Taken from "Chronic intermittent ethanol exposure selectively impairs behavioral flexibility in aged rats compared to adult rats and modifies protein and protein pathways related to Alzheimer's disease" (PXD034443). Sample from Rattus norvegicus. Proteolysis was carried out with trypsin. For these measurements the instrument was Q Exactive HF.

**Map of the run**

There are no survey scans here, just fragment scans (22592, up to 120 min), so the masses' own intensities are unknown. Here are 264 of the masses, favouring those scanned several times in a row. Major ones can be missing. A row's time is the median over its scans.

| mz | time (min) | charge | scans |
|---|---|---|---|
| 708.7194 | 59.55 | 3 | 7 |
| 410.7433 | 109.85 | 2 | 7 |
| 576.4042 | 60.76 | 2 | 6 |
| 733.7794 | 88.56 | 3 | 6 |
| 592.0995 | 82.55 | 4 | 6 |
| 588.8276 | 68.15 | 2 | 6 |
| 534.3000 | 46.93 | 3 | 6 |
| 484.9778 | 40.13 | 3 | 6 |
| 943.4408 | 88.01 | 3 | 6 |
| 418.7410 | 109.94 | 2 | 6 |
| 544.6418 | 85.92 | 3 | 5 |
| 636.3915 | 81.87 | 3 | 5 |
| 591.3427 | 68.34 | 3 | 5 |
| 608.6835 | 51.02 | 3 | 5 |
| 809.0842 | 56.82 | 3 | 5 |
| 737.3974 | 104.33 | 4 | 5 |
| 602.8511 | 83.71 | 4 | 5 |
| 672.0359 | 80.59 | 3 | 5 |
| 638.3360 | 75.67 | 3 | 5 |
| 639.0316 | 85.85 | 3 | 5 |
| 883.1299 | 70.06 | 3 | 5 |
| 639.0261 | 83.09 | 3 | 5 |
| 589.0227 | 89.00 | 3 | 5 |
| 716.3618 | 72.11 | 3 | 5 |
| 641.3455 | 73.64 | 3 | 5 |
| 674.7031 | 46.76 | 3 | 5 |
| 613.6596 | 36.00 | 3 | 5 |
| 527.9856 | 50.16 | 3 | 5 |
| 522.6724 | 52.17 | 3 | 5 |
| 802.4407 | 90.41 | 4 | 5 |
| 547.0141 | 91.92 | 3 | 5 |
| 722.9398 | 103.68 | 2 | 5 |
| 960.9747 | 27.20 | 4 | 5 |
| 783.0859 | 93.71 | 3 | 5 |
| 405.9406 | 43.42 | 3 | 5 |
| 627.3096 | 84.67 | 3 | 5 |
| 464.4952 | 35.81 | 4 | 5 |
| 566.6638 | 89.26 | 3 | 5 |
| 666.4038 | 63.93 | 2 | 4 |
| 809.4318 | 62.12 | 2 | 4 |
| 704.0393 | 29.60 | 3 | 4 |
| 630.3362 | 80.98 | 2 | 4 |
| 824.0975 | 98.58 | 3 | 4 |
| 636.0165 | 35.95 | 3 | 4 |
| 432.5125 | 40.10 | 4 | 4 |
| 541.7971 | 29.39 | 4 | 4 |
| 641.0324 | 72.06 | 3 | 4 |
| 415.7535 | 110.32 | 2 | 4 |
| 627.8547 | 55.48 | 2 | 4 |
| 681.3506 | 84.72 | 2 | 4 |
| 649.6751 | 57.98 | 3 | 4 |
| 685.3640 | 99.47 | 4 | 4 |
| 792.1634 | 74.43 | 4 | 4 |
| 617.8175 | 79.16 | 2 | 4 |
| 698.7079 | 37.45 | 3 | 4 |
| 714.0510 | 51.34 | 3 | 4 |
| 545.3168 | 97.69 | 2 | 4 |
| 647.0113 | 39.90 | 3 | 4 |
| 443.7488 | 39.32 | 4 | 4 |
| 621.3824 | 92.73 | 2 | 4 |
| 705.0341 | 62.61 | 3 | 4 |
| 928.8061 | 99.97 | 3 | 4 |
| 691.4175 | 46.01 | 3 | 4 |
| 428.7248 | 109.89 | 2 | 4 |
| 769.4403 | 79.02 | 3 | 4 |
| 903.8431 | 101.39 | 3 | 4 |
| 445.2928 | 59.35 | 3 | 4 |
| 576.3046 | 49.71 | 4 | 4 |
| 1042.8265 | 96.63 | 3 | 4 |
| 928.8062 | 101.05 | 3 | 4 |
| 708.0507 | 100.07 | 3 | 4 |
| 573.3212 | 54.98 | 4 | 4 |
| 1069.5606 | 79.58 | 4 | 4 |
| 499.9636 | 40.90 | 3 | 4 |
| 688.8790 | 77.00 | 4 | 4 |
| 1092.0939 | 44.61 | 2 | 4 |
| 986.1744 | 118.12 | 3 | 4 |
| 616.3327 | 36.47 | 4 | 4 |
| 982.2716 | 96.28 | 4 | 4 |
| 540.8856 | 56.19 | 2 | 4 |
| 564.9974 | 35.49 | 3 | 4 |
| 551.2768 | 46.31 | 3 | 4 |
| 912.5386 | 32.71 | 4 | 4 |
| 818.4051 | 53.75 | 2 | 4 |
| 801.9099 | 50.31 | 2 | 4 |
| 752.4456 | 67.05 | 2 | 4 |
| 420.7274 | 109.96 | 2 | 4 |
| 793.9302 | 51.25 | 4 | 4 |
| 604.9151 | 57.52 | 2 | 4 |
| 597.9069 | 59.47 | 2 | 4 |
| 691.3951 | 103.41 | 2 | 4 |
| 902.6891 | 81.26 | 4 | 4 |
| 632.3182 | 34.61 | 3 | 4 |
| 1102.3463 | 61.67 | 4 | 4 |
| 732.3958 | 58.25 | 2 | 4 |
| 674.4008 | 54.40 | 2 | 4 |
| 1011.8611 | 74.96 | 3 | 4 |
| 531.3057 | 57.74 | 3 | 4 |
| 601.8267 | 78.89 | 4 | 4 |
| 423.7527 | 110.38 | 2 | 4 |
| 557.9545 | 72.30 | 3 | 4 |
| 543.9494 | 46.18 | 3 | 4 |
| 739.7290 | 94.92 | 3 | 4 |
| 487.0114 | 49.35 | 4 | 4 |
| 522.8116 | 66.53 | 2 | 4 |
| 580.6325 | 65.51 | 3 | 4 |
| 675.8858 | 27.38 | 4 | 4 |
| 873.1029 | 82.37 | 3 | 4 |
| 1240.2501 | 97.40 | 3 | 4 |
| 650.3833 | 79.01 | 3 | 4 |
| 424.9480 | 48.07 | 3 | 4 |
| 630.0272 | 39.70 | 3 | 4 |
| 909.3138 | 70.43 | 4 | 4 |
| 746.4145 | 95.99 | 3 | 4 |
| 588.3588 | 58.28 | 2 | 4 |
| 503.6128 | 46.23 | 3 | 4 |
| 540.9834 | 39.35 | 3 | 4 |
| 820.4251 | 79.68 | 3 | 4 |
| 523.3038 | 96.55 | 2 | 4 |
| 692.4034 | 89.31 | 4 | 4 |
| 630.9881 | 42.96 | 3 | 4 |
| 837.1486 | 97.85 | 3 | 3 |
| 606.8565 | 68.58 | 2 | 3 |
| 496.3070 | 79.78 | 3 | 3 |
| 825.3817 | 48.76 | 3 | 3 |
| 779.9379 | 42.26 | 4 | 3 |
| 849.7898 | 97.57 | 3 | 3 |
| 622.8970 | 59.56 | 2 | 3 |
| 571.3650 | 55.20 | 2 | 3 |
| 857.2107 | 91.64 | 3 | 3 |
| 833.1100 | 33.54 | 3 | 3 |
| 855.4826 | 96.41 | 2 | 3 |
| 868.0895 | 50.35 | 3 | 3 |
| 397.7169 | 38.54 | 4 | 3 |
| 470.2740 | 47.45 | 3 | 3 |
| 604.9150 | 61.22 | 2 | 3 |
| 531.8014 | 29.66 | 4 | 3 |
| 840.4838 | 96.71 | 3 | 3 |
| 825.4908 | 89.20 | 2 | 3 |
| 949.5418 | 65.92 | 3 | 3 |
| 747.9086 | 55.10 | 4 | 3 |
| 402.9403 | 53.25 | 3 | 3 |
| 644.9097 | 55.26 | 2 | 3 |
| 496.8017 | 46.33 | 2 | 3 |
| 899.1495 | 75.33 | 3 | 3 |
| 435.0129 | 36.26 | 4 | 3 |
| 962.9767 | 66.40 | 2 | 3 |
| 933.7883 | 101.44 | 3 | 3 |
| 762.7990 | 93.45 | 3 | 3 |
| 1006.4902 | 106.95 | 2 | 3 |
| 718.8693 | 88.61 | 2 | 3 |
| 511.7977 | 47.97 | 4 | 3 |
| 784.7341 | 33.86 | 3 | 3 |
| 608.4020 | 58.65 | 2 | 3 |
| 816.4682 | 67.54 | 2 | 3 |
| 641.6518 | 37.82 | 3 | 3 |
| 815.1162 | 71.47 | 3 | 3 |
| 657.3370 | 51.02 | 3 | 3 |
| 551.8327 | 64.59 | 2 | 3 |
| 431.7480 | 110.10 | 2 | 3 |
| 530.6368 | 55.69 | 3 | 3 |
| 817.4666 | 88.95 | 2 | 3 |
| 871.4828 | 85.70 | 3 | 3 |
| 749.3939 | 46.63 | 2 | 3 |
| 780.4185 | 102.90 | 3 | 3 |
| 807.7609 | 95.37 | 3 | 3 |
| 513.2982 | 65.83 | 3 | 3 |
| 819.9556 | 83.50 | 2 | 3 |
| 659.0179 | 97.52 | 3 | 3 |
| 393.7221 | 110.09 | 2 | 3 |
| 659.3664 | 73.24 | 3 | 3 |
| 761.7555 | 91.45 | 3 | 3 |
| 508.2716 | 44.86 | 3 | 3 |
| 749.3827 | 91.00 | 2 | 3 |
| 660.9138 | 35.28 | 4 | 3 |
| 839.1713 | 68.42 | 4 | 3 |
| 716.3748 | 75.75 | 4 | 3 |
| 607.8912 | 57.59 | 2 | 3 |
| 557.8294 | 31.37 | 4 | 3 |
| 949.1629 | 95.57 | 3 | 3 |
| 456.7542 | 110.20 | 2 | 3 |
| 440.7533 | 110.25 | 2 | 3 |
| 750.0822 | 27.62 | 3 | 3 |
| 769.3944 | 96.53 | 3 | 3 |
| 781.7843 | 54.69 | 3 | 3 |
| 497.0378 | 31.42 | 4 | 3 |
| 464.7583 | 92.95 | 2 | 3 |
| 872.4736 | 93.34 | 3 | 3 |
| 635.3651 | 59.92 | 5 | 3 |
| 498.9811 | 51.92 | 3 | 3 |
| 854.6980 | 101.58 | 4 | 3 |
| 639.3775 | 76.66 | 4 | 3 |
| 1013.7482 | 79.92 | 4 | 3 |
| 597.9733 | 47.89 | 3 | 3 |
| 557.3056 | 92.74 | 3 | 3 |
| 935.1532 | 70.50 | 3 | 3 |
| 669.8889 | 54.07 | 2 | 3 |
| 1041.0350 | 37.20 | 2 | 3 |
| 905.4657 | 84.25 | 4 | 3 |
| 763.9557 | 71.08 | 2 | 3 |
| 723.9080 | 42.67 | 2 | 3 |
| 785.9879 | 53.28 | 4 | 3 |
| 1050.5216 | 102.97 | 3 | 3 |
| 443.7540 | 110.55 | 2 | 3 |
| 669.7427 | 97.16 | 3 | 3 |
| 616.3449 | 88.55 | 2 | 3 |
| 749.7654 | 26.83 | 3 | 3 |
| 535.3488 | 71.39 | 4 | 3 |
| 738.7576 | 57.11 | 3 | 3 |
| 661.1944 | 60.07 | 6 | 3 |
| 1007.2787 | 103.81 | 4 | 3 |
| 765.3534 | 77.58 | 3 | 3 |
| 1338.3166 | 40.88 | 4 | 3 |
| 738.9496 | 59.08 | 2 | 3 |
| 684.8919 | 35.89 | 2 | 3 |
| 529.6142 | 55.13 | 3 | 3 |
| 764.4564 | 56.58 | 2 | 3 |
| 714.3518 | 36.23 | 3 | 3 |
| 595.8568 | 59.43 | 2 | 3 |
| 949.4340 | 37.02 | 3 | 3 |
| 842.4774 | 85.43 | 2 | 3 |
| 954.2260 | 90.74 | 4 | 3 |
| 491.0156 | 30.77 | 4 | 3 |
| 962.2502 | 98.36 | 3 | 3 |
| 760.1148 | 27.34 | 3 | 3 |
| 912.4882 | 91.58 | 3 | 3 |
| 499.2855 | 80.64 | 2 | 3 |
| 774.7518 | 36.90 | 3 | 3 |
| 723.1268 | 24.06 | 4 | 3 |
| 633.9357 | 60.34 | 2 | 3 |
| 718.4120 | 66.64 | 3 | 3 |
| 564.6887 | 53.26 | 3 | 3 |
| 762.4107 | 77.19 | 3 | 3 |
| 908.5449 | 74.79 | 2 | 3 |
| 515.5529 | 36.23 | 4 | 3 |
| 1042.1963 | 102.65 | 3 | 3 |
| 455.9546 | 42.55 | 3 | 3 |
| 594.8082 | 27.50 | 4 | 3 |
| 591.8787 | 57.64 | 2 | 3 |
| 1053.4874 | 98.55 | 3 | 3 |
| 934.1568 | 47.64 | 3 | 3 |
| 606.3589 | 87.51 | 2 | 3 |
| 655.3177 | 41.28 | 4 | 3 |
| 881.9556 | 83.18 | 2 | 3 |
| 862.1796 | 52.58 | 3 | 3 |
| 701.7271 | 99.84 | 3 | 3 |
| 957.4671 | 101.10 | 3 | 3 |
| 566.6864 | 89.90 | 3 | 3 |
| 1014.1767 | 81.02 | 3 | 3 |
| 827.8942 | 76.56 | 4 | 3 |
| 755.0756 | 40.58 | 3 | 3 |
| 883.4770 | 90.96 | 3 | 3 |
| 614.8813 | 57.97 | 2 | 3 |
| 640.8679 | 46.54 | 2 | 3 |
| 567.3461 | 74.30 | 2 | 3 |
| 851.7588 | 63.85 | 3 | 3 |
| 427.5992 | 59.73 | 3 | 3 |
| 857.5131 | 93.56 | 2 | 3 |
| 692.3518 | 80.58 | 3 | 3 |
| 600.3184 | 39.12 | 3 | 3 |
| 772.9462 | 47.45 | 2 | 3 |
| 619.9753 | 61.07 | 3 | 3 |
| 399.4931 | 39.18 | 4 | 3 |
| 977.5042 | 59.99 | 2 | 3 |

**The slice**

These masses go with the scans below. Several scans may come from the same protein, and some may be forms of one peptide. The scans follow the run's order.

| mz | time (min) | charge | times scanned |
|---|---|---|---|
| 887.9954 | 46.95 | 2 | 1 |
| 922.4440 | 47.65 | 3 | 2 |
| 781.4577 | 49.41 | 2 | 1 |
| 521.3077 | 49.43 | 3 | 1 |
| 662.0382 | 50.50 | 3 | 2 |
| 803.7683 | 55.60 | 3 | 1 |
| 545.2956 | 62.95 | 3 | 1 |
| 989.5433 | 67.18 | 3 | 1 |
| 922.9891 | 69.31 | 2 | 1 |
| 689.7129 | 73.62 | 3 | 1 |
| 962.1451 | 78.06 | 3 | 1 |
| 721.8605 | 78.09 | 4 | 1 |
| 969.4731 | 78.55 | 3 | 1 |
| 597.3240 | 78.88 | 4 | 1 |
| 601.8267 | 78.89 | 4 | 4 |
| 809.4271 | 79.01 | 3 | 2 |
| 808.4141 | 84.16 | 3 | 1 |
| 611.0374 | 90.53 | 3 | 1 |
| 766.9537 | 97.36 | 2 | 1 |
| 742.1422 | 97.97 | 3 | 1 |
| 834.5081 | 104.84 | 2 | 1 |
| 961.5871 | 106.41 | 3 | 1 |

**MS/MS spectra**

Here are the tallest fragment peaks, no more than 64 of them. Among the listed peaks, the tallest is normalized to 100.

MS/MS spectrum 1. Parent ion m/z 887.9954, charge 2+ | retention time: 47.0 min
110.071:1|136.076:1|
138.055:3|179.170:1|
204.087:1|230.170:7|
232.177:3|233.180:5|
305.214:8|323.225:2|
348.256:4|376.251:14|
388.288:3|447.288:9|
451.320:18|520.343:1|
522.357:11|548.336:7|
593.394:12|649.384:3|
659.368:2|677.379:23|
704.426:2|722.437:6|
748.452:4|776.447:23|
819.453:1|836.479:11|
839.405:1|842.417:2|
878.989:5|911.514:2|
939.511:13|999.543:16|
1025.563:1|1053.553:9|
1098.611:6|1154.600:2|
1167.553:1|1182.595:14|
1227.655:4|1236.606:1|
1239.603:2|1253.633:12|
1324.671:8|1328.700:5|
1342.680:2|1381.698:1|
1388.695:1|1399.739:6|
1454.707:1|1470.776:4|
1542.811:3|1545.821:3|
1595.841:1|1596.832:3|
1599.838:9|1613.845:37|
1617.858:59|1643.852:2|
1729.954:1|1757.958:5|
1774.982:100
Matched peaks:
451.320,y1+ +K[TMTpro]
522.357,y2+ +A
593.394,y3+ +A
722.437,y4+ +E
836.479,y5+ +N
999.543,y6+ +Y
1098.611,y7+ +V
1227.655,y8+ +E
1328.700,y9+ +T
1399.739,y10+ +A
376.251,b1+ +[TMTpro]-A
447.288,b2+ +A
548.336,b3+ +T
677.379,b4+ +E
776.447,b5+ +V
939.511,b6+ +Y
1053.553,b7+ +N
1182.595,b8+ +E
1253.633,b9+ +A
1324.671,b10+ +A
704.426,y4-H2O+
819.453,y5-NH3+
659.368,b4-H2O+
1236.606,b9-NH3+
348.256,a1+
520.343,a3+
649.384,a4+
748.452,a5+
911.514,a6+
1025.563,a7+
1154.600,a8+
878.989,parent-H2O++
1774.982,parent+
136.076,imm Y
305.214,cleaved tag
Candidates: {"[TMTpro]-AATEVYNEAAK[TMTpro]": "99%"}

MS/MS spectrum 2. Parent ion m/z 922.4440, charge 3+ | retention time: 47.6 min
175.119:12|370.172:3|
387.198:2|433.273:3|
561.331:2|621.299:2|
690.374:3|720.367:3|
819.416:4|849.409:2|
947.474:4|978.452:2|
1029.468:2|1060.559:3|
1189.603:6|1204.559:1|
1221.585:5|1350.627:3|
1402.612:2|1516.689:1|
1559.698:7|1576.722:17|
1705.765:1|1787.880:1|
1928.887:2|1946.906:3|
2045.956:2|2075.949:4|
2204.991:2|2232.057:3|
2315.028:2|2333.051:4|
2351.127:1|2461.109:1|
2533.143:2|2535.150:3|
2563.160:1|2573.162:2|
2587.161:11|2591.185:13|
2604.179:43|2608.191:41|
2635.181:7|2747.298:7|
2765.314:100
Matched peaks:
175.119,y1+ +R
387.198,y3+ +PD
621.299,y5+ +SF
720.367,y6+ +V
849.409,y7+ +E
978.452,y8+ +E
1221.585,y10+ +SR
1350.627,y11+ +E
1576.722,y13+ +PE
1705.765,y14+ +E
1946.906,y16+ +QL
2075.949,y17+ +E
2204.991,y18+ +E
2333.051,y19+ +Q
433.273,b1+ +[TMTpro]-Q
561.331,b2+ +Q
690.374,b3+ +E
819.416,b4+ +E
947.474,b5+ +Q
1060.559,b6+ +L
1189.603,b7+ +E
1787.880,b12+
2045.956,b14+ +EE
2232.057,b16+ +VS
2591.185,b19+ +FPD
370.172,y3-NH3+
1204.559,y10-NH3+
1559.698,y13-NH3+
1928.887,y16-H2O+
1029.468,y17-H2O++
2315.028,y19-H2O+
2765.314,parent+
Candidates: {"[TMTpro]-QQEEQLEPEESREEVSFPDR": "99%"}

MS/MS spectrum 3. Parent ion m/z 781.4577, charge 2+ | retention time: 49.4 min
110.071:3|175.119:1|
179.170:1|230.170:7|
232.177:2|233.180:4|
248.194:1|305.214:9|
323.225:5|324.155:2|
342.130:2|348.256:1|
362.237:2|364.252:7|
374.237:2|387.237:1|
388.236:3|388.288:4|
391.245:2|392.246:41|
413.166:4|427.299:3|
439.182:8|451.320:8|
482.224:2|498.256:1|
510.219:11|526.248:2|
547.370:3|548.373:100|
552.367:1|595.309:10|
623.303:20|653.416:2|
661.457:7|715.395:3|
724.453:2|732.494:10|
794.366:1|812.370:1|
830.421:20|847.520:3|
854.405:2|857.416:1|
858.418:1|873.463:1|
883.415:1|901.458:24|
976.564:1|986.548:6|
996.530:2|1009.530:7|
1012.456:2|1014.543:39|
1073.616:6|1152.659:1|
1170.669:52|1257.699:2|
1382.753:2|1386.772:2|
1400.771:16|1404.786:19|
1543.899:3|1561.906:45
Matched peaks:
451.320,y1+ +K[TMTpro]
548.373,y2+ +P
661.457,y3+ +I
732.494,y4+ +A
847.520,y5+ +D
976.564,y6+ +E
1073.616,y7+ +P
1170.669,y8+ +P
392.246,b1+ +[TMTpro]-S
715.395,b4+ +PPE
830.421,b5+ +D
901.458,b6+ +A
1014.543,b7+ +I
1152.659,y8-H2O+
996.530,b7-H2O+
364.252,a1+
873.463,a6+
986.548,a7+
1561.906,parent+
324.155,internal-PPE
342.130,internal-PED
413.166,internal-PEDA
439.182,internal-PPED
510.219,internal-PPEDA
526.248,internal-PEDAI
623.303,internal-PPEDAI
305.214,cleaved tag
Candidates: {"[TMTpro]-SPPEDAIPK[TMTpro]": "99%"}

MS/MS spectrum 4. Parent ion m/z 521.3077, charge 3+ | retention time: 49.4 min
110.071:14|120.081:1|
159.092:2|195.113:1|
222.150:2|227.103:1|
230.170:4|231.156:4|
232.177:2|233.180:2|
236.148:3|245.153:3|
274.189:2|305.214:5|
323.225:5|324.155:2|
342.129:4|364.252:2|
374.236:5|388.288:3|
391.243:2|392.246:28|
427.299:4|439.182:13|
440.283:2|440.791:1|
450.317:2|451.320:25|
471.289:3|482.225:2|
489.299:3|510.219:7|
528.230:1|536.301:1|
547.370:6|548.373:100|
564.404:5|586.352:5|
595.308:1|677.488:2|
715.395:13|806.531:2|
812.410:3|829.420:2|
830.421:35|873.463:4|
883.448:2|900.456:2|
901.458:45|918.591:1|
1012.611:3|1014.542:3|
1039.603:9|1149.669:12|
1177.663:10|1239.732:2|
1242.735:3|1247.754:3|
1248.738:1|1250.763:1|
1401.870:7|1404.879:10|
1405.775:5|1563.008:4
The same neutral mass as scan 3, in a different charge state and at about the same time. Shared peaks include that scan's b1+, b4+, b5+, b6+, b7+, y1+ and y2+.
Matched peaks:
451.320,y1+ +K[TMTpro]
548.373,y2+ +P
392.246,b1+ +[TMTpro]-S
489.299,b2+ +P
586.352,b3+ +P
715.395,b4+ +E
830.421,b5+ +D
901.458,b6+ +A
1014.542,b7+ +I
471.289,b2-H2O+
812.410,b5-H2O+
883.448,b6-H2O+
364.252,a1+
873.463,a6+
195.113,internal-PP
227.103,internal-PE
324.155,internal-PPE
342.129,internal-PED
439.182,internal-PPED
510.219,internal-PPEDA
305.214,cleaved tag
Candidates: {"[TMTpro]-SPPEDAIPK[TMTpro]": "99%"}

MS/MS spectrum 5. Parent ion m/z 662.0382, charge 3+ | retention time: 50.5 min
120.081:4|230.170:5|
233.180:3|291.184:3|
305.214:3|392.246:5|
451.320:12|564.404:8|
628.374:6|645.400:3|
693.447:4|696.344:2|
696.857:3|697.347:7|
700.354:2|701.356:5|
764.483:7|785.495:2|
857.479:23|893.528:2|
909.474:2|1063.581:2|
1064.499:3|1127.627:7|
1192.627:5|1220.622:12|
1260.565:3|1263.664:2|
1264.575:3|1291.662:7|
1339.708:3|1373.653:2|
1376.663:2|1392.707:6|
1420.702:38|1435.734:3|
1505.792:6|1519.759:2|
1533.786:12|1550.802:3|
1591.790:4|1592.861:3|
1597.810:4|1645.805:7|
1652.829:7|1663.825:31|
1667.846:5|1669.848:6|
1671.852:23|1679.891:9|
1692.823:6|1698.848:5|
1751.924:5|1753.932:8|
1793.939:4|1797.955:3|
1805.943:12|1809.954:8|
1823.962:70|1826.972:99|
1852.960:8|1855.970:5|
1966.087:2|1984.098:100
Matched peaks:
451.320,y1+ +K[TMTpro]
564.404,y2+ +I
693.447,y3+ +E
764.483,y4+ +A
893.528,y5+ +E
1127.627,y7+ +SF
1339.708,y9+ +PD
1592.861,y11+ +PR
392.246,b1+ +[TMTpro]-S
645.400,b3+ +PR
857.479,b5+ +PD
1220.622,b8+ +SFE
1291.662,b9+ +A
1420.702,b10+ +E
1533.786,b11+ +I
628.374,b3-NH3+
1192.627,a8+
1263.664,a9+
1392.707,a10+
1505.792,a11+
1984.098,parent+
120.081,imm F
305.214,cleaved tag
Candidates: {"[TMTpro]-SPRPDSFEAEIK[TMTpro]": "99%"}

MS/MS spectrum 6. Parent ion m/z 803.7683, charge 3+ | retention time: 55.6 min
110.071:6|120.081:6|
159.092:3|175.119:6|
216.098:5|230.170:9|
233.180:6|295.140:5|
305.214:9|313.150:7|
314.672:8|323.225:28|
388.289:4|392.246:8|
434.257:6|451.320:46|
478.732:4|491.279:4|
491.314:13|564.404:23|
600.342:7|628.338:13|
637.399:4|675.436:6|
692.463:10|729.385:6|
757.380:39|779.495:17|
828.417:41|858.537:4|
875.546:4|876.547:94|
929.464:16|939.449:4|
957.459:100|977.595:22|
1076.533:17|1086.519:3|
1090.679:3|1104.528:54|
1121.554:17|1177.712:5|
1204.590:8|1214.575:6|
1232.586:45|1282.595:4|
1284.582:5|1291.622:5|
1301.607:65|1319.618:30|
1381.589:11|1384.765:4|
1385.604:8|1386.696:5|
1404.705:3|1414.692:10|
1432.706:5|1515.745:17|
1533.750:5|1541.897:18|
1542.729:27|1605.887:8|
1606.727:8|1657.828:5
Matched peaks:
451.320,y1+ +K[TMTpro]
564.404,y2+ +I
692.463,y3+ +Q
779.495,y4+ +S
876.547,y5+ +P
977.595,y6+ +T
1090.679,y7+ +L
1177.712,y8+ +S
434.257,b1+ +[TMTpro]-E
491.279,b2+ +G
628.338,b3+ +H
314.672,b3++
757.380,b4+ +E
828.417,b5+ +A
957.459,b6+ +E
1104.528,b7+ +F
1232.586,b8+ +Q
1319.618,b9+ +S
1432.706,b10+ +L
1533.750,b11+ +T
675.436,y3-NH3+
858.537,y5-H2O+
939.449,b6-H2O+
1086.519,b7-H2O+
1214.575,b8-H2O+
1301.607,b9-H2O+
1414.692,b10-H2O+
1515.745,b11-H2O+
600.342,a3+
729.385,a4+
929.464,a6+
1076.533,a7+
1204.590,a8+
1291.622,a9+
1404.705,a10+
216.098,internal-QS
295.140,internal-PSQ-H2O
313.150,internal-PSQ
110.071,imm H
120.081,imm F
305.214,cleaved tag
Candidates: {"[TMTpro]-EGHEAEFQSLTPSQIK[TMTpro]": "99%"}

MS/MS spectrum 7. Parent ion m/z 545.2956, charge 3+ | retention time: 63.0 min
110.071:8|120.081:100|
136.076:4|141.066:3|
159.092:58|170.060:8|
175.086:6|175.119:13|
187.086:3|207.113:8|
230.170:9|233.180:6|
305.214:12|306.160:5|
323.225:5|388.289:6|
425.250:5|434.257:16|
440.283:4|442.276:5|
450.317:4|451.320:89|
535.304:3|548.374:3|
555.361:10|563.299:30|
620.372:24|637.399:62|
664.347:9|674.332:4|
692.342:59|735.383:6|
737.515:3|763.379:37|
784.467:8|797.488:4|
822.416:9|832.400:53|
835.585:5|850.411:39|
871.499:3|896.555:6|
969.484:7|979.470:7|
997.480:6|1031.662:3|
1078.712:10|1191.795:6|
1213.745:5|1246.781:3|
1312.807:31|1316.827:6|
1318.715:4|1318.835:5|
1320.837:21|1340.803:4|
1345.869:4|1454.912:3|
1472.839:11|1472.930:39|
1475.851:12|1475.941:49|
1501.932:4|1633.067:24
Matched peaks:
451.320,y1+ +K[TMTpro]
637.399,y2+ +W
784.467,y3+ +F
871.499,y4+ +S
434.257,b1+ +[TMTpro]-E
563.299,b2+ +E
692.342,b3+ +E
763.379,b4+ +A
850.411,b5+ +S
997.480,b6+ +F
620.372,y2-NH3+
674.332,b3-H2O+
832.400,b5-H2O+
979.470,b6-H2O+
535.304,a2+
664.347,a3+
735.383,a4+
822.416,a5+
969.484,a6+
120.081,imm F
159.092,imm W
305.214,cleaved tag
Candidates: {"[TMTpro]-EEEASFWK[TMTpro]": "99%"}

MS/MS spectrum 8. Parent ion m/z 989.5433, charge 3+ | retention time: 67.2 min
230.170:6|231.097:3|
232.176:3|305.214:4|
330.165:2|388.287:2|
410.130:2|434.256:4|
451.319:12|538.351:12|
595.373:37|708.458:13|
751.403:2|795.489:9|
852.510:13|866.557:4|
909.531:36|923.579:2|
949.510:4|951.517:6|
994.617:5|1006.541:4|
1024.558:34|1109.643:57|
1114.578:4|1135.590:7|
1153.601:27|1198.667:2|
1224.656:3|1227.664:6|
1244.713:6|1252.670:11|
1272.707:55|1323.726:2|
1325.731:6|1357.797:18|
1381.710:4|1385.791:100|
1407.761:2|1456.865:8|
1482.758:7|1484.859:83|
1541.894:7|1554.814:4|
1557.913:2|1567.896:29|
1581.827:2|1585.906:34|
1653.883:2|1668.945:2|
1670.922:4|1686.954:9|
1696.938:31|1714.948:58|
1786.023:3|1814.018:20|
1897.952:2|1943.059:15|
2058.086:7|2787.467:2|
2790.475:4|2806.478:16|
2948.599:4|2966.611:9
Matched peaks:
451.319,y1+ +K[TMTpro]
538.351,y2+ +S
595.373,y3+ +G
708.458,y4+ +L
795.489,y5+ +S
852.510,y6+ +G
909.531,y7+ +G
1024.558,y8+ +N[Deamidated]
1153.601,y9+ +E
1252.670,y10+ +V
1381.710,y11+ +E
1482.758,y12+ +T
1581.827,y13+ +V
434.256,b1+ +[TMTpro]-E
866.557,b2+ +K[TMTpro]
923.579,b3+ +G
994.617,b4+ +A
1109.643,b5+ +D
1272.707,b6+ +Y
1385.791,b7+ +L
1484.859,b8+ +V
1585.906,b9+ +T
1714.948,b10+ +E
1814.018,b11+ +V
1943.059,b12+ +E
2058.086,b13+ +N[Deamidated]
1006.541,y8-H2O+
1135.590,y9-H2O+
1567.896,b9-H2O+
1696.938,b10-H2O+
1244.713,a6+
1357.797,a7+
1456.865,a8+
1557.913,a9+
1686.954,a10+
1786.023,a11+
2966.611,parent+
231.097,internal-TE
330.165,internal-VTE
305.214,cleaved tag
Candidates: {"[TMTpro]-EK[TMTpro]GADYLVTEVEN[Deamidated]GGSLGSK[TMTpro]": "99%"}

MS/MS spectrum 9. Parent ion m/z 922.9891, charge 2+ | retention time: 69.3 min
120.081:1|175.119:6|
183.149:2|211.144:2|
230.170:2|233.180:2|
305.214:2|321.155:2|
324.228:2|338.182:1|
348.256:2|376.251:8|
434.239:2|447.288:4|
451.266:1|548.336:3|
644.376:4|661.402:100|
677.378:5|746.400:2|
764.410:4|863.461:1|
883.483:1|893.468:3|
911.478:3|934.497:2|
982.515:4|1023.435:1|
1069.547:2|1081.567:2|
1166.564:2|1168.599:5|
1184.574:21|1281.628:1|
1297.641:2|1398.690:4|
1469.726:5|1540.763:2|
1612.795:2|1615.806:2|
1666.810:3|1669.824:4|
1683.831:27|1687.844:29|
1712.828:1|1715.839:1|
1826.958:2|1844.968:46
Matched peaks:
175.119,y1+ +R
338.182,y2+ +Y
451.266,y3+ +L
661.402,y5+ +PI
863.461,y7+ +SD
934.497,y8+ +A
1081.567,y9+ +F
1168.599,y10+ +S
1297.641,y11+ +E
1398.690,y12+ +T
1469.726,y13+ +A
376.251,b1+ +[TMTpro]-A
447.288,b2+ +A
548.336,b3+ +T
677.378,b4+ +E
764.410,b5+ +S
911.478,b6+ +F
982.515,b7+ +A
1069.547,b8+ +S
1184.574,b9+ +D
1281.628,b10+ +P
321.155,y2-NH3+
434.239,y3-NH3+
644.376,y5-NH3+
746.400,b5-H2O+
893.468,b6-H2O+
1166.564,b9-H2O+
348.256,a1+
883.483,a6+
1844.968,parent+
183.149,internal-PI-CO
211.144,internal-PI
324.228,internal-PIL
120.081,imm F
305.214,cleaved tag
Candidates: {"[TMTpro]-AATESFASDPILYR": "99%"}

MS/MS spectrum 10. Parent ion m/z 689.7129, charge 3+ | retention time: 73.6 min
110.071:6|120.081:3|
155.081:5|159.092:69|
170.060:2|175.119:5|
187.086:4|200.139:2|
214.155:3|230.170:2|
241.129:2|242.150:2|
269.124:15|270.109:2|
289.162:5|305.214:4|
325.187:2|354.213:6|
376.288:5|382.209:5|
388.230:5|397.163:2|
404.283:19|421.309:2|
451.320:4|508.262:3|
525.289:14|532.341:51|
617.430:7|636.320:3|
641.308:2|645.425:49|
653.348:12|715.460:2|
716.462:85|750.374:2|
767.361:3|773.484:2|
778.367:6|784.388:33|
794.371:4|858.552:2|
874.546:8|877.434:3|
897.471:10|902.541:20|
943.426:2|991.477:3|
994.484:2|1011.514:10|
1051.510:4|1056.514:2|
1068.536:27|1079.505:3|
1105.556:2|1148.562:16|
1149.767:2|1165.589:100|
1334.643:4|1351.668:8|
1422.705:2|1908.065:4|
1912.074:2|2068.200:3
Matched peaks:
175.119,y1+ +R
289.162,y2+ +N
388.230,y3+ +V
525.289,y4+ +H
653.348,y5+ +Q
784.388,y6+ +M
897.471,y7+ +I
1011.514,y8+ +N
1068.536,y9+ +G
1165.589,y10+ +P
1351.668,y11+ +W
1422.705,y12+ +A
404.283,b1+ +[TMTpro]-V
532.341,b2+ +Q
645.425,b3+ +L
716.462,b4+ +A
902.541,b5+ +W
508.262,y4-NH3+
636.320,y5-NH3+
767.361,y6-NH3+
994.484,y8-NH3+
1051.510,y9-NH3+
1148.562,y10-NH3+
1334.643,y11-NH3+
376.288,a1+
617.430,a3+
874.546,a5+
155.081,internal-PG
214.155,internal-QL-CO
242.150,internal-QL
269.124,internal-PGN
382.209,internal-PGNI
397.163,internal-MQH
641.308,internal-PGNIMQ
110.071,imm H
159.092,imm W
305.214,cleaved tag
Candidates: {"[TMTpro]-VQLAWPGNIMQHVNR": "99%"}

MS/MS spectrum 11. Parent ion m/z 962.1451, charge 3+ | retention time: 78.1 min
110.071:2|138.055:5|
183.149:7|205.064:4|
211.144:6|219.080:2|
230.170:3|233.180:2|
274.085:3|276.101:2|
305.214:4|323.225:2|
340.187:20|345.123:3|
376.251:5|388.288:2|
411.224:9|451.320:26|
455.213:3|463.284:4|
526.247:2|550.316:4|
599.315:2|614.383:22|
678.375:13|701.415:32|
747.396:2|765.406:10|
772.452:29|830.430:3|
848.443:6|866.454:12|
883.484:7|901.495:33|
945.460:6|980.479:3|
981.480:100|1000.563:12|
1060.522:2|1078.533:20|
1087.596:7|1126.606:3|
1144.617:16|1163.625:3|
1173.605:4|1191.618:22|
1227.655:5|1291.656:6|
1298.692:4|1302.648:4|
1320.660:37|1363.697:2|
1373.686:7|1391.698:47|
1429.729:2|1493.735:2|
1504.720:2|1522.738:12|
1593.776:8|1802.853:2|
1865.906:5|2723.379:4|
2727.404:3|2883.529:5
Matched peaks:
451.320,y1+ +K[TMTpro]
614.383,y2+ +Y
701.415,y3+ +S
772.452,y4+ +A
901.495,y5+ +E
1000.563,y6+ +V
1087.596,y7+ +S
1144.617,y8+ +G
1291.656,y9+ +M[Oxidation]
1493.735,y11+ +MA
1060.522,y17++
376.251,b1+ +[TMTpro]-A
463.284,b2+ +S
550.316,b3+ +S
678.375,b4+ +Q
765.406,b5+ +S
866.454,b6+ +T
981.480,b7+ +D
1078.533,b8+ +P
1191.618,b9+ +L
1320.660,b10+ +E
1391.698,b11+ +A
1522.738,b12+ +M
1593.776,b13+ +A
883.484,y5-H2O+
1126.606,y8-H2O+
1227.655,y9-CH4SO+
1298.692,y10-CH4SO+
1429.729,y11-CH4SO+
747.396,b5-H2O+
848.443,b6-H2O+
1173.605,b9-H2O+
1302.648,b10-H2O+
1373.686,b11-H2O+
1504.720,b12-H2O+
1163.625,a9+
1363.697,a11+
183.149,internal-PL-CO
205.064,internal-M[Oxidation]G
211.144,internal-PL
219.080,internal-AM[Oxidation]
276.101,internal-AM[Oxidation]G
340.187,internal-PLE
411.224,internal-PLEA
455.213,internal-DPLE
305.214,cleaved tag
Candidates: {"[TMTpro]-ASSQSTDPLEAMAM[Oxidation]GSVEASYK[TMTpro]": "99%"}

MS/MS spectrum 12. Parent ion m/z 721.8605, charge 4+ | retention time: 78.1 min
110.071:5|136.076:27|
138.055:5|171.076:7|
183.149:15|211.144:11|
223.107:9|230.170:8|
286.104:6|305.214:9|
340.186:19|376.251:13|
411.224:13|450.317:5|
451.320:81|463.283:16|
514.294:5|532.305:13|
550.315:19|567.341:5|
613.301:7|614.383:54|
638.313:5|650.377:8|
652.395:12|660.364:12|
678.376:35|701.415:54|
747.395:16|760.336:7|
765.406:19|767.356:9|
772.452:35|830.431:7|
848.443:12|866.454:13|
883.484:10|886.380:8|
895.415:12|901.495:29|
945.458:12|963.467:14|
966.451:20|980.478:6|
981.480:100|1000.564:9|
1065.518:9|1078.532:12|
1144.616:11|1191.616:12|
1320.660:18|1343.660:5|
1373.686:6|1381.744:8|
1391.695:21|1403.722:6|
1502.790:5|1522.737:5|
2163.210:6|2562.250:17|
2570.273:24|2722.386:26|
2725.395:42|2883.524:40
Same neutral mass as scan 11, at another charge and at about the same time. Shared peaks include scan 11's b12+, y1+, y2+, y3+, y4+, y5+, y6+ and y8+.
Matched peaks:
451.320,y1+ +K[TMTpro]
614.383,y2+ +Y
701.415,y3+ +S
772.452,y4+ +A
901.495,y5+ +E
1000.564,y6+ +V
1144.616,y8+ +GS
376.251,b1+ +[TMTpro]-A
463.283,b2+ +S
550.315,b3+ +S
678.376,b4+ +Q
765.406,b5+ +S
866.454,b6+ +T
981.480,b7+ +D
1078.532,b8+ +P
1191.616,b9+ +L
1320.660,b10+ +E
1391.695,b11+ +A
1522.737,b12+ +M
883.484,y5-H2O+
532.305,b3-H2O+
660.364,b4-H2O+
747.395,b5-H2O+
848.443,b6-H2O+
963.467,b7-H2O+
1373.686,b11-H2O+
650.377,a4+
183.149,internal-PL-CO
211.144,internal-PL
340.186,internal-PLE
411.224,internal-PLEA
613.301,internal-PLEAMA
136.076,imm Y
305.214,cleaved tag
Candidates: {"[TMTpro]-ASSQSTDPLEAMAM[Oxidation]GSVEASYK[TMTpro]": "85%", "[TMTpro]-ASSQSTDPLEAM[Oxidation]AMGSVEASYK[TMTpro]": "10%"}
Too few site-determining ions to place the modification firmly.

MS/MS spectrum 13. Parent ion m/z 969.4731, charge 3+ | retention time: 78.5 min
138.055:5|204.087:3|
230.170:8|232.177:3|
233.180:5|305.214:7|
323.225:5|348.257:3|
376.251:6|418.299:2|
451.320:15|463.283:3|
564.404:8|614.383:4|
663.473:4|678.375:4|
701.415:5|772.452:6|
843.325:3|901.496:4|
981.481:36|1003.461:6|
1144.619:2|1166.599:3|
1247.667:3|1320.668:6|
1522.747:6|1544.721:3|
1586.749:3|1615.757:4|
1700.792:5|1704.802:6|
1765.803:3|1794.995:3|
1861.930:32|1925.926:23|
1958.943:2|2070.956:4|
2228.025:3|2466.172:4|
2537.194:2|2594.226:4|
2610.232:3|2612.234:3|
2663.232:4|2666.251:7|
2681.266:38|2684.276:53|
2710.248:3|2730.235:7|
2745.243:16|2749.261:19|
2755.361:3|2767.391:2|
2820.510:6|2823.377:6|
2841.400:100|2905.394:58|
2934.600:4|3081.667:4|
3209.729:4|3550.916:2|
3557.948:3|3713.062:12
Matched peaks: -
Candidates: no peptide assigned

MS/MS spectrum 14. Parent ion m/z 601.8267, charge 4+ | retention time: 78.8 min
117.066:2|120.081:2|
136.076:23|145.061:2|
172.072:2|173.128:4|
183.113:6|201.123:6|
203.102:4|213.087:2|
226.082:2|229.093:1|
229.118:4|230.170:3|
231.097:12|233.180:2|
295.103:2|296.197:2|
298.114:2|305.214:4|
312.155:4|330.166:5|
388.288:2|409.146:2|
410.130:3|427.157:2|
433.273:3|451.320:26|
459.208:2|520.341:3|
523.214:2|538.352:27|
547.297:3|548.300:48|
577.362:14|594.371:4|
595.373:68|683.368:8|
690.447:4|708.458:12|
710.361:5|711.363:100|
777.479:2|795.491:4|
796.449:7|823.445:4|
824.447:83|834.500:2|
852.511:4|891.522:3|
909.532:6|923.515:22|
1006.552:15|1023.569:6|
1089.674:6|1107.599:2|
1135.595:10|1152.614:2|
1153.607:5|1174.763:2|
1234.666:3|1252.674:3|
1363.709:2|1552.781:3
Compared with scan 8, this peptide measures about 562.33 Da lighter. The peaks in common include that scan's y1+, y2+, y3+, y4+, y5+, y6+ and y7+.
Matched peaks:
451.320,y1+ +K[TMTpro]
538.352,y2+ +S
595.373,y3+ +G
708.458,y4+ +L
795.491,y5+ +S
852.511,y6+ +G
909.532,y7+ +G
1023.569,y8+ +N
1152.614,y9+ +E
433.273,b2+ +[TMTpro]-GA
548.300,b3+ +D
711.363,b4+ +Y
824.447,b5+ +L
923.515,b6+ +V
1153.607,b8+ +TE
1252.674,b9+ +V
1552.781,b12+ +ENG
520.341,y2-H2O+
577.362,y3-H2O+
690.447,y4-H2O+
777.479,y5-H2O+
834.500,y6-H2O+
891.522,y7-H2O+
1006.552,b7-H2O+
1135.595,b8-H2O+
1234.666,b9-H2O+
1363.709,b10-H2O+
683.368,a4+
796.449,a5+
117.066,internal-GS-CO
145.061,internal-GS
172.072,internal-NG
173.128,internal-VT-CO
183.113,internal-VT-H2O
201.123,internal-VT
203.102,internal-TE-CO
213.087,internal-TE-H2O
229.093,internal-NGG
229.118,internal-EV
231.097,internal-TE
312.155,internal-VTE-H2O
330.166,internal-VTE
459.208,internal-TEVE
136.076,imm Y
305.214,cleaved tag
Candidates: {"[TMTpro]-GADYLVTEVENGGSLGSK[TMTpro]": "99%"}

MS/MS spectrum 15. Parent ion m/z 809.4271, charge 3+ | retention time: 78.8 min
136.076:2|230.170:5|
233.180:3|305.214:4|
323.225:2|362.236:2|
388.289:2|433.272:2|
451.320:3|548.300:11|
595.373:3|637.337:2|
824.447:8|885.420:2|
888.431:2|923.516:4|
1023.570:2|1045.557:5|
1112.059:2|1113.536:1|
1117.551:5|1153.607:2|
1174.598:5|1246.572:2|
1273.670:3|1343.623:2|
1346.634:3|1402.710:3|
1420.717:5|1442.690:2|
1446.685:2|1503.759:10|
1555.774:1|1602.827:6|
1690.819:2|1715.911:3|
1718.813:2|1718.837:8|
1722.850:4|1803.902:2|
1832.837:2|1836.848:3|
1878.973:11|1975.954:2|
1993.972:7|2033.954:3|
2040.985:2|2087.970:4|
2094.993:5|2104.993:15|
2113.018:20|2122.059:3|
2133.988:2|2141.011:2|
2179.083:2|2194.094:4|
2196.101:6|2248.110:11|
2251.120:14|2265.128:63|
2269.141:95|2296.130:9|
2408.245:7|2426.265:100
Compared with scan 14, the neutral mass is about 21.98 Da heavier. The peaks in common include scan 14's b2+, b3+, b5+, b6+, b8+, y1+, y3+ and y8+. Shifted by that mass: that scan's y9+ to 1174.598.
Matched peaks:
451.320,y1+ +K[TMTpro]
595.373,y3+ +GS
1023.570,y8+
1174.598,y9+ +E[Cation:Na]
1273.670,y10+ +V
637.337,y10++
1402.710,y11+ +E
1503.759,y12+ +T
1602.827,y13+ +V
1715.911,y14+ +L
1878.973,y15+ +Y
362.236,b1+ +[TMTpro]-G
433.272,b2+ +A
548.300,b3+ +D
824.447,b5+ +YL
923.516,b6+ +V
1153.607,b8+ +TE
1718.813,b14+
1975.954,b17+ +LGS
1690.819,a14+
2426.265,parent+
136.076,imm Y
305.214,cleaved tag
Candidates: {"[TMTpro]-GADYLVTEVENGGSLGSK[TMTpro] with a sodium ion in place of a proton (+21.982 Da) (unlocalised)": "90%"}

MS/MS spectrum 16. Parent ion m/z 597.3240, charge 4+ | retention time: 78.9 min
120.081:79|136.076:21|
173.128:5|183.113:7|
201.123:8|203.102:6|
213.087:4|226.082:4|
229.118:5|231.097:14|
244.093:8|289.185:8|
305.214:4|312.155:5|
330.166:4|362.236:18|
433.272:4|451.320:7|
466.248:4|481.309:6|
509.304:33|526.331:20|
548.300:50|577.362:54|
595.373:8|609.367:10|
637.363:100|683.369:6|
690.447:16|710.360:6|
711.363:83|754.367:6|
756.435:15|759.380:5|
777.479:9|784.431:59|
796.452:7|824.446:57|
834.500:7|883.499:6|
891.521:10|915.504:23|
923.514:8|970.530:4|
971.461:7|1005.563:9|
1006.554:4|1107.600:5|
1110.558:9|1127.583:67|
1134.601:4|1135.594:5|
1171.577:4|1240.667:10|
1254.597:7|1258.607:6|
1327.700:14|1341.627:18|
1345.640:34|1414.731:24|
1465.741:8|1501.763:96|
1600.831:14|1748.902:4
Relative to scan 14, this peptide measures about 18.01 Da lighter. The peaks in common include that scan's b2+, b3+, b4+, b5+, b6+ and y1+. Moved by the same mass: that scan's y3+ to 577.362, y4+ to 690.447, y5+ to 777.479, y6+ to 834.500, y7+ to 891.521.
Matched peaks:
451.320,y1+ +K[TMTpro]
577.362,y3+ +GS[Dehydrated]
289.185,y3++
690.447,y4+ +L
777.479,y5+ +S
834.500,y6+ +G
891.521,y7+ +G
1005.563,y8+ +N
1134.601,y9+ +E
362.236,b1+ +[TMTpro]-G
433.272,b2+ +A
548.300,b3+ +D
711.363,b4+ +Y
824.446,b5+ +L
923.514,b6+ +V
1006.554,b7-H2O+
1135.594,b8-H2O+
683.369,a4+
796.452,a5+
312.155,internal-VTE-H2O
330.166,internal-VTE
136.076,imm Y
305.214,cleaved tag
Candidates: {"[TMTpro]-GADYLVTEVENGGSLGS[Dehydrated]K[TMTpro]": "85%", "something else": "15%"}

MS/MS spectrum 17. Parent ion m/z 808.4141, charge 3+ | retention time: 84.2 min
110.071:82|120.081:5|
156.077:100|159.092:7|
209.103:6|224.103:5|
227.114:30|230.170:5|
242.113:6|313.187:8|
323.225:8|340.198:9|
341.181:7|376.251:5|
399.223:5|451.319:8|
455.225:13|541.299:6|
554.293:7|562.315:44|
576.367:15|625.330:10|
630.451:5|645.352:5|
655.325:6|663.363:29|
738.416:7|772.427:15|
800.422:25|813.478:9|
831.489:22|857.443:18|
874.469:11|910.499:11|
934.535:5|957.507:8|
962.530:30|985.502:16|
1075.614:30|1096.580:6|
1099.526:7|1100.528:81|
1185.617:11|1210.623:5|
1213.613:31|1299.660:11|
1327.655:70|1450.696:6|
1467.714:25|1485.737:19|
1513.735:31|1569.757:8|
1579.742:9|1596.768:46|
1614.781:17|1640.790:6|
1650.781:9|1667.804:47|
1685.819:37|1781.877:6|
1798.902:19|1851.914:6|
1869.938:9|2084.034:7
Matched peaks:
156.077,y1+ +H
227.114,y2+ +A
340.198,y3+ +L
455.225,y4+ +D
554.293,y5+ +V
625.330,y6+ +A
738.416,y7+ +L
910.499,y9+ +TA
1096.580,y10+ +W
1210.623,y11+ +N
376.251,b1+ +[TMTpro]-A
562.315,b3+ +AD
663.363,b4+ +T
800.422,b5+ +H
857.443,b6+ +G
985.502,b7+ +Q
1100.528,b8+ +D
1213.613,b9+ +L
1327.655,b10+ +N
1513.735,b11+ +W
1614.781,b12+ +T
1685.819,b13+ +A
1798.902,b14+ +L
1869.938,b15+ +A
2084.034,b17+ +VD
209.103,y2-H2O+
645.352,b4-H2O+
655.325,b10-H2O++
1596.768,b12-H2O+
1667.804,b13-H2O+
1781.877,b14-NH3+
1851.914,b15-H2O+
772.427,a5+
957.507,a7+
1185.617,a9+
1299.660,a10+
1485.737,a11+
399.223,internal-LAVD
110.071,imm H
159.092,imm W
Candidates: {"[TMTpro]-AADTHGQDLNWTALAVDLAH": "99%"}

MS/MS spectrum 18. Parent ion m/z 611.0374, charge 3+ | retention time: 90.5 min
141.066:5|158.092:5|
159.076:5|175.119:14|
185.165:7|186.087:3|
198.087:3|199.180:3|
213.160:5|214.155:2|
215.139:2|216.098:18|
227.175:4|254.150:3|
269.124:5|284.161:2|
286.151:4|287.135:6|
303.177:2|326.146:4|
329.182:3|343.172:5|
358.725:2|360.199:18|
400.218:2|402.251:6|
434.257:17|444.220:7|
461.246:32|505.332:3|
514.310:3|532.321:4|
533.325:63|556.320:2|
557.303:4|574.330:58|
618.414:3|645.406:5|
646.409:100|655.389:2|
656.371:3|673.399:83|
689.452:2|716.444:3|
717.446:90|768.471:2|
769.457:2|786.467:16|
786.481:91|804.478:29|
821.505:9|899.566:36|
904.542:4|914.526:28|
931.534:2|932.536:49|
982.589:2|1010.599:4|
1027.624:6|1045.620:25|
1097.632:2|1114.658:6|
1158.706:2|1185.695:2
Matched peaks:
175.119,y1+ +R
303.177,y2+ +Q
360.199,y3+ +G
461.246,y4+ +T
574.330,y5+ +L
673.399,y6+ +V
786.481,y7+ +L
899.566,y8+ +L
1027.624,y9+ +Q
1114.658,y10+ +S
1185.695,y11+ +A
434.257,b1+ +[TMTpro]-E
533.325,b2+ +V
646.409,b3+ +L
717.446,b4+ +A
804.478,b5+ +S
932.536,b6+ +Q
1045.620,b7+ +L
1158.706,b8+ +L
158.092,y1-NH3+
286.151,y2-NH3+
343.172,y3-NH3+
444.220,y4-NH3+
556.320,y5-H2O+
557.303,y5-NH3+
655.389,y6-H2O+
656.371,y6-NH3+
768.471,y7-H2O+
769.457,y7-NH3+
1010.599,y9-NH3+
1097.632,y10-NH3+
786.467,b5-H2O+
914.526,b6-H2O+
505.332,a2+
618.414,a3+
689.452,a4+
904.542,a6+
141.066,internal-AS-H2O
159.076,internal-AS
185.165,internal-VL-CO
186.087,internal-GQ
198.087,internal-SQ-H2O
199.180,internal-LL-CO
213.160,internal-VL
215.139,internal-LT
216.098,internal-SQ
227.175,internal-LL
269.124,internal-ASQ-H2O
287.135,internal-ASQ
329.182,internal-SQL
400.218,internal-LASQ
Candidates: {"[TMTpro]-EVLASQLLVLTGQR": "99%"}

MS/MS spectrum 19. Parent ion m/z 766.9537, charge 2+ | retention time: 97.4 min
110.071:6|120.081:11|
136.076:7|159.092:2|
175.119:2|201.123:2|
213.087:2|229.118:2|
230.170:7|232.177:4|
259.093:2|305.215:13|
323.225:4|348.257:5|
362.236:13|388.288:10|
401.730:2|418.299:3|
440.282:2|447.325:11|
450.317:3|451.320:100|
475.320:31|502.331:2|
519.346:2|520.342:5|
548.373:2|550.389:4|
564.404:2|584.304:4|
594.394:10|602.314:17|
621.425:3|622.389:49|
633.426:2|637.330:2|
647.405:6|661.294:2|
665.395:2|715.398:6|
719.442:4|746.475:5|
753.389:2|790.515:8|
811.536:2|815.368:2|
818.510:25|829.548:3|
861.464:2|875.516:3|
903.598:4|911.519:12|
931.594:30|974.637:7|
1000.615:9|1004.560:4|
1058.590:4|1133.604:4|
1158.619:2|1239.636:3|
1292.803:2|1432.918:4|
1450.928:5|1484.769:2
Matched peaks:
451.320,y1+ +K[TMTpro]
602.314,y2+ +C[Trioxidation]
715.398,y3+ +L
911.519,y5+ +PV
1058.590,y6+ +F
362.236,b1+ +[TMTpro]-G
475.320,b2+ +I
622.389,b3+ +F
719.442,b4+ +P
818.510,b5+ +V
931.594,b6+ +L
584.304,y2-H2O+
447.325,a2+
594.394,a3+
790.515,a5+
903.598,a6+
120.081,imm F
305.215,cleaved tag
Candidates: {"[TMTpro]-GIFPVLC[Trioxidation]K[TMTpro]": "90%"}

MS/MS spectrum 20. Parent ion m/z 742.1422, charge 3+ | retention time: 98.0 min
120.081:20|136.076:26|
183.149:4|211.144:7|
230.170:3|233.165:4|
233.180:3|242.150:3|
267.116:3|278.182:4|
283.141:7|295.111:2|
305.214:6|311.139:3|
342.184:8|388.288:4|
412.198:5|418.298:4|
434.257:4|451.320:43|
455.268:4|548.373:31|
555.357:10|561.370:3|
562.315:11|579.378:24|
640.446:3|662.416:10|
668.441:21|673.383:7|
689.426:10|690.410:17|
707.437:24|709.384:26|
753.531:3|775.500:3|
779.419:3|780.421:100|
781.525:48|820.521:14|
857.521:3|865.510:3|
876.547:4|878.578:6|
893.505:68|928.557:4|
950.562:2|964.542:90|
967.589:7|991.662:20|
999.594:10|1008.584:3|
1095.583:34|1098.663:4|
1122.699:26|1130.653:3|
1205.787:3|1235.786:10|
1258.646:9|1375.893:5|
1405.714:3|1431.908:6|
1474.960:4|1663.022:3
Matched peaks:
451.320,y1+ +K[TMTpro]
548.373,y2+ +P
662.416,y3+ +N
775.500,y4+ +I
876.547,y5+ +T
418.298,b1+ +[TMTpro]-L
555.357,b2+ +H
278.182,b2++
668.441,b3+ +I
781.525,b4+ +I
878.578,b5+ +P
991.662,b6+ +L
1122.699,b7+ +M
1235.786,b8+ +L
1431.908,b10-H2O+
640.446,a3+
753.531,a4+
342.184,internal-PLM
455.268,internal-IPLM
305.214,cleaved tag
Candidates: {"[TMTpro]-LHIIPLMLLTINPK[TMTpro]": "99%"}

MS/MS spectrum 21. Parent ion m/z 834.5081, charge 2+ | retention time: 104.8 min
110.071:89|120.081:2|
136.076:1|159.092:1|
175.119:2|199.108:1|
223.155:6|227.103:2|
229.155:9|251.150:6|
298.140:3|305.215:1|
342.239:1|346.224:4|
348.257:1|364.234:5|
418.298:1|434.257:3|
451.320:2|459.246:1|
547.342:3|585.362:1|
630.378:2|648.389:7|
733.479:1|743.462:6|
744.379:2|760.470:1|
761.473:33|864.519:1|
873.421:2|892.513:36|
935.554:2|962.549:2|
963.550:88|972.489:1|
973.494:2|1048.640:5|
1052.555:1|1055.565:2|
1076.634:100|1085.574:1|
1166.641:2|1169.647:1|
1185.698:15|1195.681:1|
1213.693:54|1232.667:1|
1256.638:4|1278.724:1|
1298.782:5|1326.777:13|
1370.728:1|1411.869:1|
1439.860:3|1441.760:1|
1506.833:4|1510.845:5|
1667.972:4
Matched peaks:
229.155,y2+ +PL
342.239,y3+ +I
434.257,b1+ +[TMTpro]-E
547.342,b2+ +L
648.389,b3+ +T
761.473,b4+ +L
892.513,b5+ +M
963.550,b6+ +A
1076.634,b7+ +L
1213.693,b8+ +H
1326.777,b9+ +I
1439.860,b10+ +I
630.378,b3-H2O+
743.462,b4-H2O+
1195.681,b8-H2O+
733.479,a4+
864.519,a5+
935.554,a6+
1048.640,a7+
1185.698,a8+
1298.782,a9+
1411.869,a10+
223.155,internal-LH-CO
251.150,internal-LH
364.234,internal-LHI
110.071,imm H
305.215,cleaved tag
Candidates: {"[TMTpro]-ELTLMALHIIPL": "99%"}

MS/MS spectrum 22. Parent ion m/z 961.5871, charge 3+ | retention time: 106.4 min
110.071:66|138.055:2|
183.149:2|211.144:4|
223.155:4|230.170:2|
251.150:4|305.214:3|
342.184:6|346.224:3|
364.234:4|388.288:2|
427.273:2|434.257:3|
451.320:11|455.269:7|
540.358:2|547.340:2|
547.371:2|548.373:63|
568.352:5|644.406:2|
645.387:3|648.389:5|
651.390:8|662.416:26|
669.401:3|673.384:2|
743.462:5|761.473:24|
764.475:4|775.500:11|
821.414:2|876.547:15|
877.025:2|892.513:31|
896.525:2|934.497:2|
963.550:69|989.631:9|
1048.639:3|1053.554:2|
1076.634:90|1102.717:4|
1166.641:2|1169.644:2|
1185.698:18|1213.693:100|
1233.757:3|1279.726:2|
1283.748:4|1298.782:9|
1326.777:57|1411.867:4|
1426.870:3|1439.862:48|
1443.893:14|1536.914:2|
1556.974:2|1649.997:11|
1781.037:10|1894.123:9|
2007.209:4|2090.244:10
Against scan 20, the neutral mass is about 658.33 Da heavier. Recurring here: scan 20's y1+, y2+, y3+, y4+ and y5+. Shifted by that mass: scan 20's b1+ to 1076.634 (b7+ here), b2+ to 1213.693 (b8+ here), b3+ to 1326.777 (b9+ here), b4+ to 1439.862 (b10+ here), b5+ to 1536.914 (b11+ here).
Matched peaks:
451.320,y1+ +K[TMTpro]
548.373,y2+ +P
662.416,y3+ +N
775.500,y4+ +I
876.547,y5+ +T
989.631,y6+ +L
1102.717,y7+ +L
1233.757,y8+ +M
1443.893,y10+ +PL
1556.974,y11+ +I
434.257,b1+ +[TMTpro]-E
547.340,b2+ +L
648.389,b3+ +T
761.473,b4+ +L
892.513,b5+ +M
963.550,b6+ +A
1076.634,b7+ +L
1213.693,b8+ +H
1326.777,b9+ +I
1439.862,b10+ +I
1536.914,b11+ +P
1649.997,b12+ +L
1781.037,b13+ +M
1894.123,b14+ +L
2007.209,b15+ +L
644.406,y3-H2O+
645.387,y3-NH3+
1426.870,y10-NH3+
743.462,b4-H2O+
2090.244,b16-H2O+
1048.639,a7+
1185.698,a8+
1298.782,a9+
1411.867,a10+
183.149,internal-IP-CO
211.144,internal-IP
223.155,internal-LH-CO
251.150,internal-LH
342.184,internal-PLM
364.234,internal-LHI
455.269,internal-IPLM
568.352,internal-PLMLL
669.401,internal-PLMLLT
110.071,imm H
305.214,cleaved tag
Candidates: {"[TMTpro]-ELTLMALHIIPLMLLTINPK[TMTpro]": "99%"}

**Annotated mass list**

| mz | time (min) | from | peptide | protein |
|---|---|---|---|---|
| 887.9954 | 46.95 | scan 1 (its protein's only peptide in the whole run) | [TMTpro]-AATEVYNEAAK[TMTpro] | Bbs4 (rests on one peptide) |
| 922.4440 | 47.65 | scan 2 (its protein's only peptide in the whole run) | [TMTpro]-QQEEQLEPEESREEVSFPDR | Chgb (rests on one peptide) |
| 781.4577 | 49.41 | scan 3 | [TMTpro]-SPPEDAIPK[TMTpro] | Rcc1 |
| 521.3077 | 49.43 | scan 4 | [TMTpro]-SPPEDAIPK[TMTpro] | Rcc1 |
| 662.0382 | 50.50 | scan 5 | [TMTpro]-SPRPDSFEAEIK[TMTpro] | Rab3gap2 |
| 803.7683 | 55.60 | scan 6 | [TMTpro]-EGHEAEFQSLTPSQIK[TMTpro] | C19h1orf198 |
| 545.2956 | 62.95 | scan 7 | [TMTpro]-EEEASFWK[TMTpro] | C19h1orf198 |
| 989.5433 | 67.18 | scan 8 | [TMTpro]-EK[TMTpro]GADYLVTEVEN[Deamidated]GGSLGSK[TMTpro] | Pkm |
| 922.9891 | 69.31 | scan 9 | [TMTpro]-AATESFASDPILYR | Pkm |
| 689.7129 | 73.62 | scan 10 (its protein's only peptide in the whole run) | [TMTpro]-VQLAWPGNIMQHVNR | St8sia3 (rests on one peptide) |
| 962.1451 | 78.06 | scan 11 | [TMTpro]-ASSQSTDPLEAMAM[Oxidation]GSVEASYK[TMTpro] | Pkm |
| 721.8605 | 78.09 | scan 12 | [TMTpro]-ASSQSTDPLEAMAM[Oxidation]GSVEASYK[TMTpro] (site uncertain) | Pkm |
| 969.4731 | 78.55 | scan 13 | no label | - |
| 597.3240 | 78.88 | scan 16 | [TMTpro]-GADYLVTEVENGGSLGS[Dehydrated]K[TMTpro] | Pkm |
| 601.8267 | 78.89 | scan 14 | [TMTpro]-GADYLVTEVENGGSLGSK[TMTpro] | Pkm |
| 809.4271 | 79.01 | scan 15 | [TMTpro]-GADYLVTEVENGGSLGSK[TMTpro], carrying a sodium ion in place of a proton (+21.982 Da) at an undetermined site | Pkm |
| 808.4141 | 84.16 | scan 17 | [TMTpro]-AADTHGQDLNWTALAVDLAH | Rab3gap2 |
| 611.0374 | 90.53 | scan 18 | [TMTpro]-EVLASQLLVLTGQR | Rab3gap2 |
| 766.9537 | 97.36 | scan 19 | [TMTpro]-GIFPVLC[Trioxidation]K[TMTpro] | Pkm |
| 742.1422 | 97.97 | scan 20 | [TMTpro]-LHIIPLMLLTINPK[TMTpro] | Mt-nd4 |
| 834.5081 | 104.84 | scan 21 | [TMTpro]-ELTLMALHIIPL | Mt-nd4 |
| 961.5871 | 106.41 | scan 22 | [TMTpro]-ELTLMALHIIPLMLLTINPK[TMTpro] | Mt-nd4 |

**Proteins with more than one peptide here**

- Scans 5, 17 and 18: 3 peptides of Rab3 GTPase-activating protein non-catalytic subunit (Rab3gap2, Q5U1Z0). These scans cover residues 566-577, 1237-1256 and 1293-1306 of its 1386 residues.
- Scans 6 and 7: 2 peptides of Similar to human chromosome 1 open reading frame 198 (C19h1orf198, D3ZY47). These scans cover residues 186-193 and 201-216 of its 324 residues.
- Scans 8, 9, 11, 12, 14, 15, 16 and 19: 5 peptides of Pyruvate kinase PKM (Pkm, P11980). These scans cover residues 93-106, 187-206, 401-422 and 468-475 of its 531 residues.
- Scans 20, 21 and 22: 3 peptides of NADH-ubiquinone oxidoreductase chain 4 (Mt-nd4, P05508). These scans cover residues 433-452 of its 459 residues.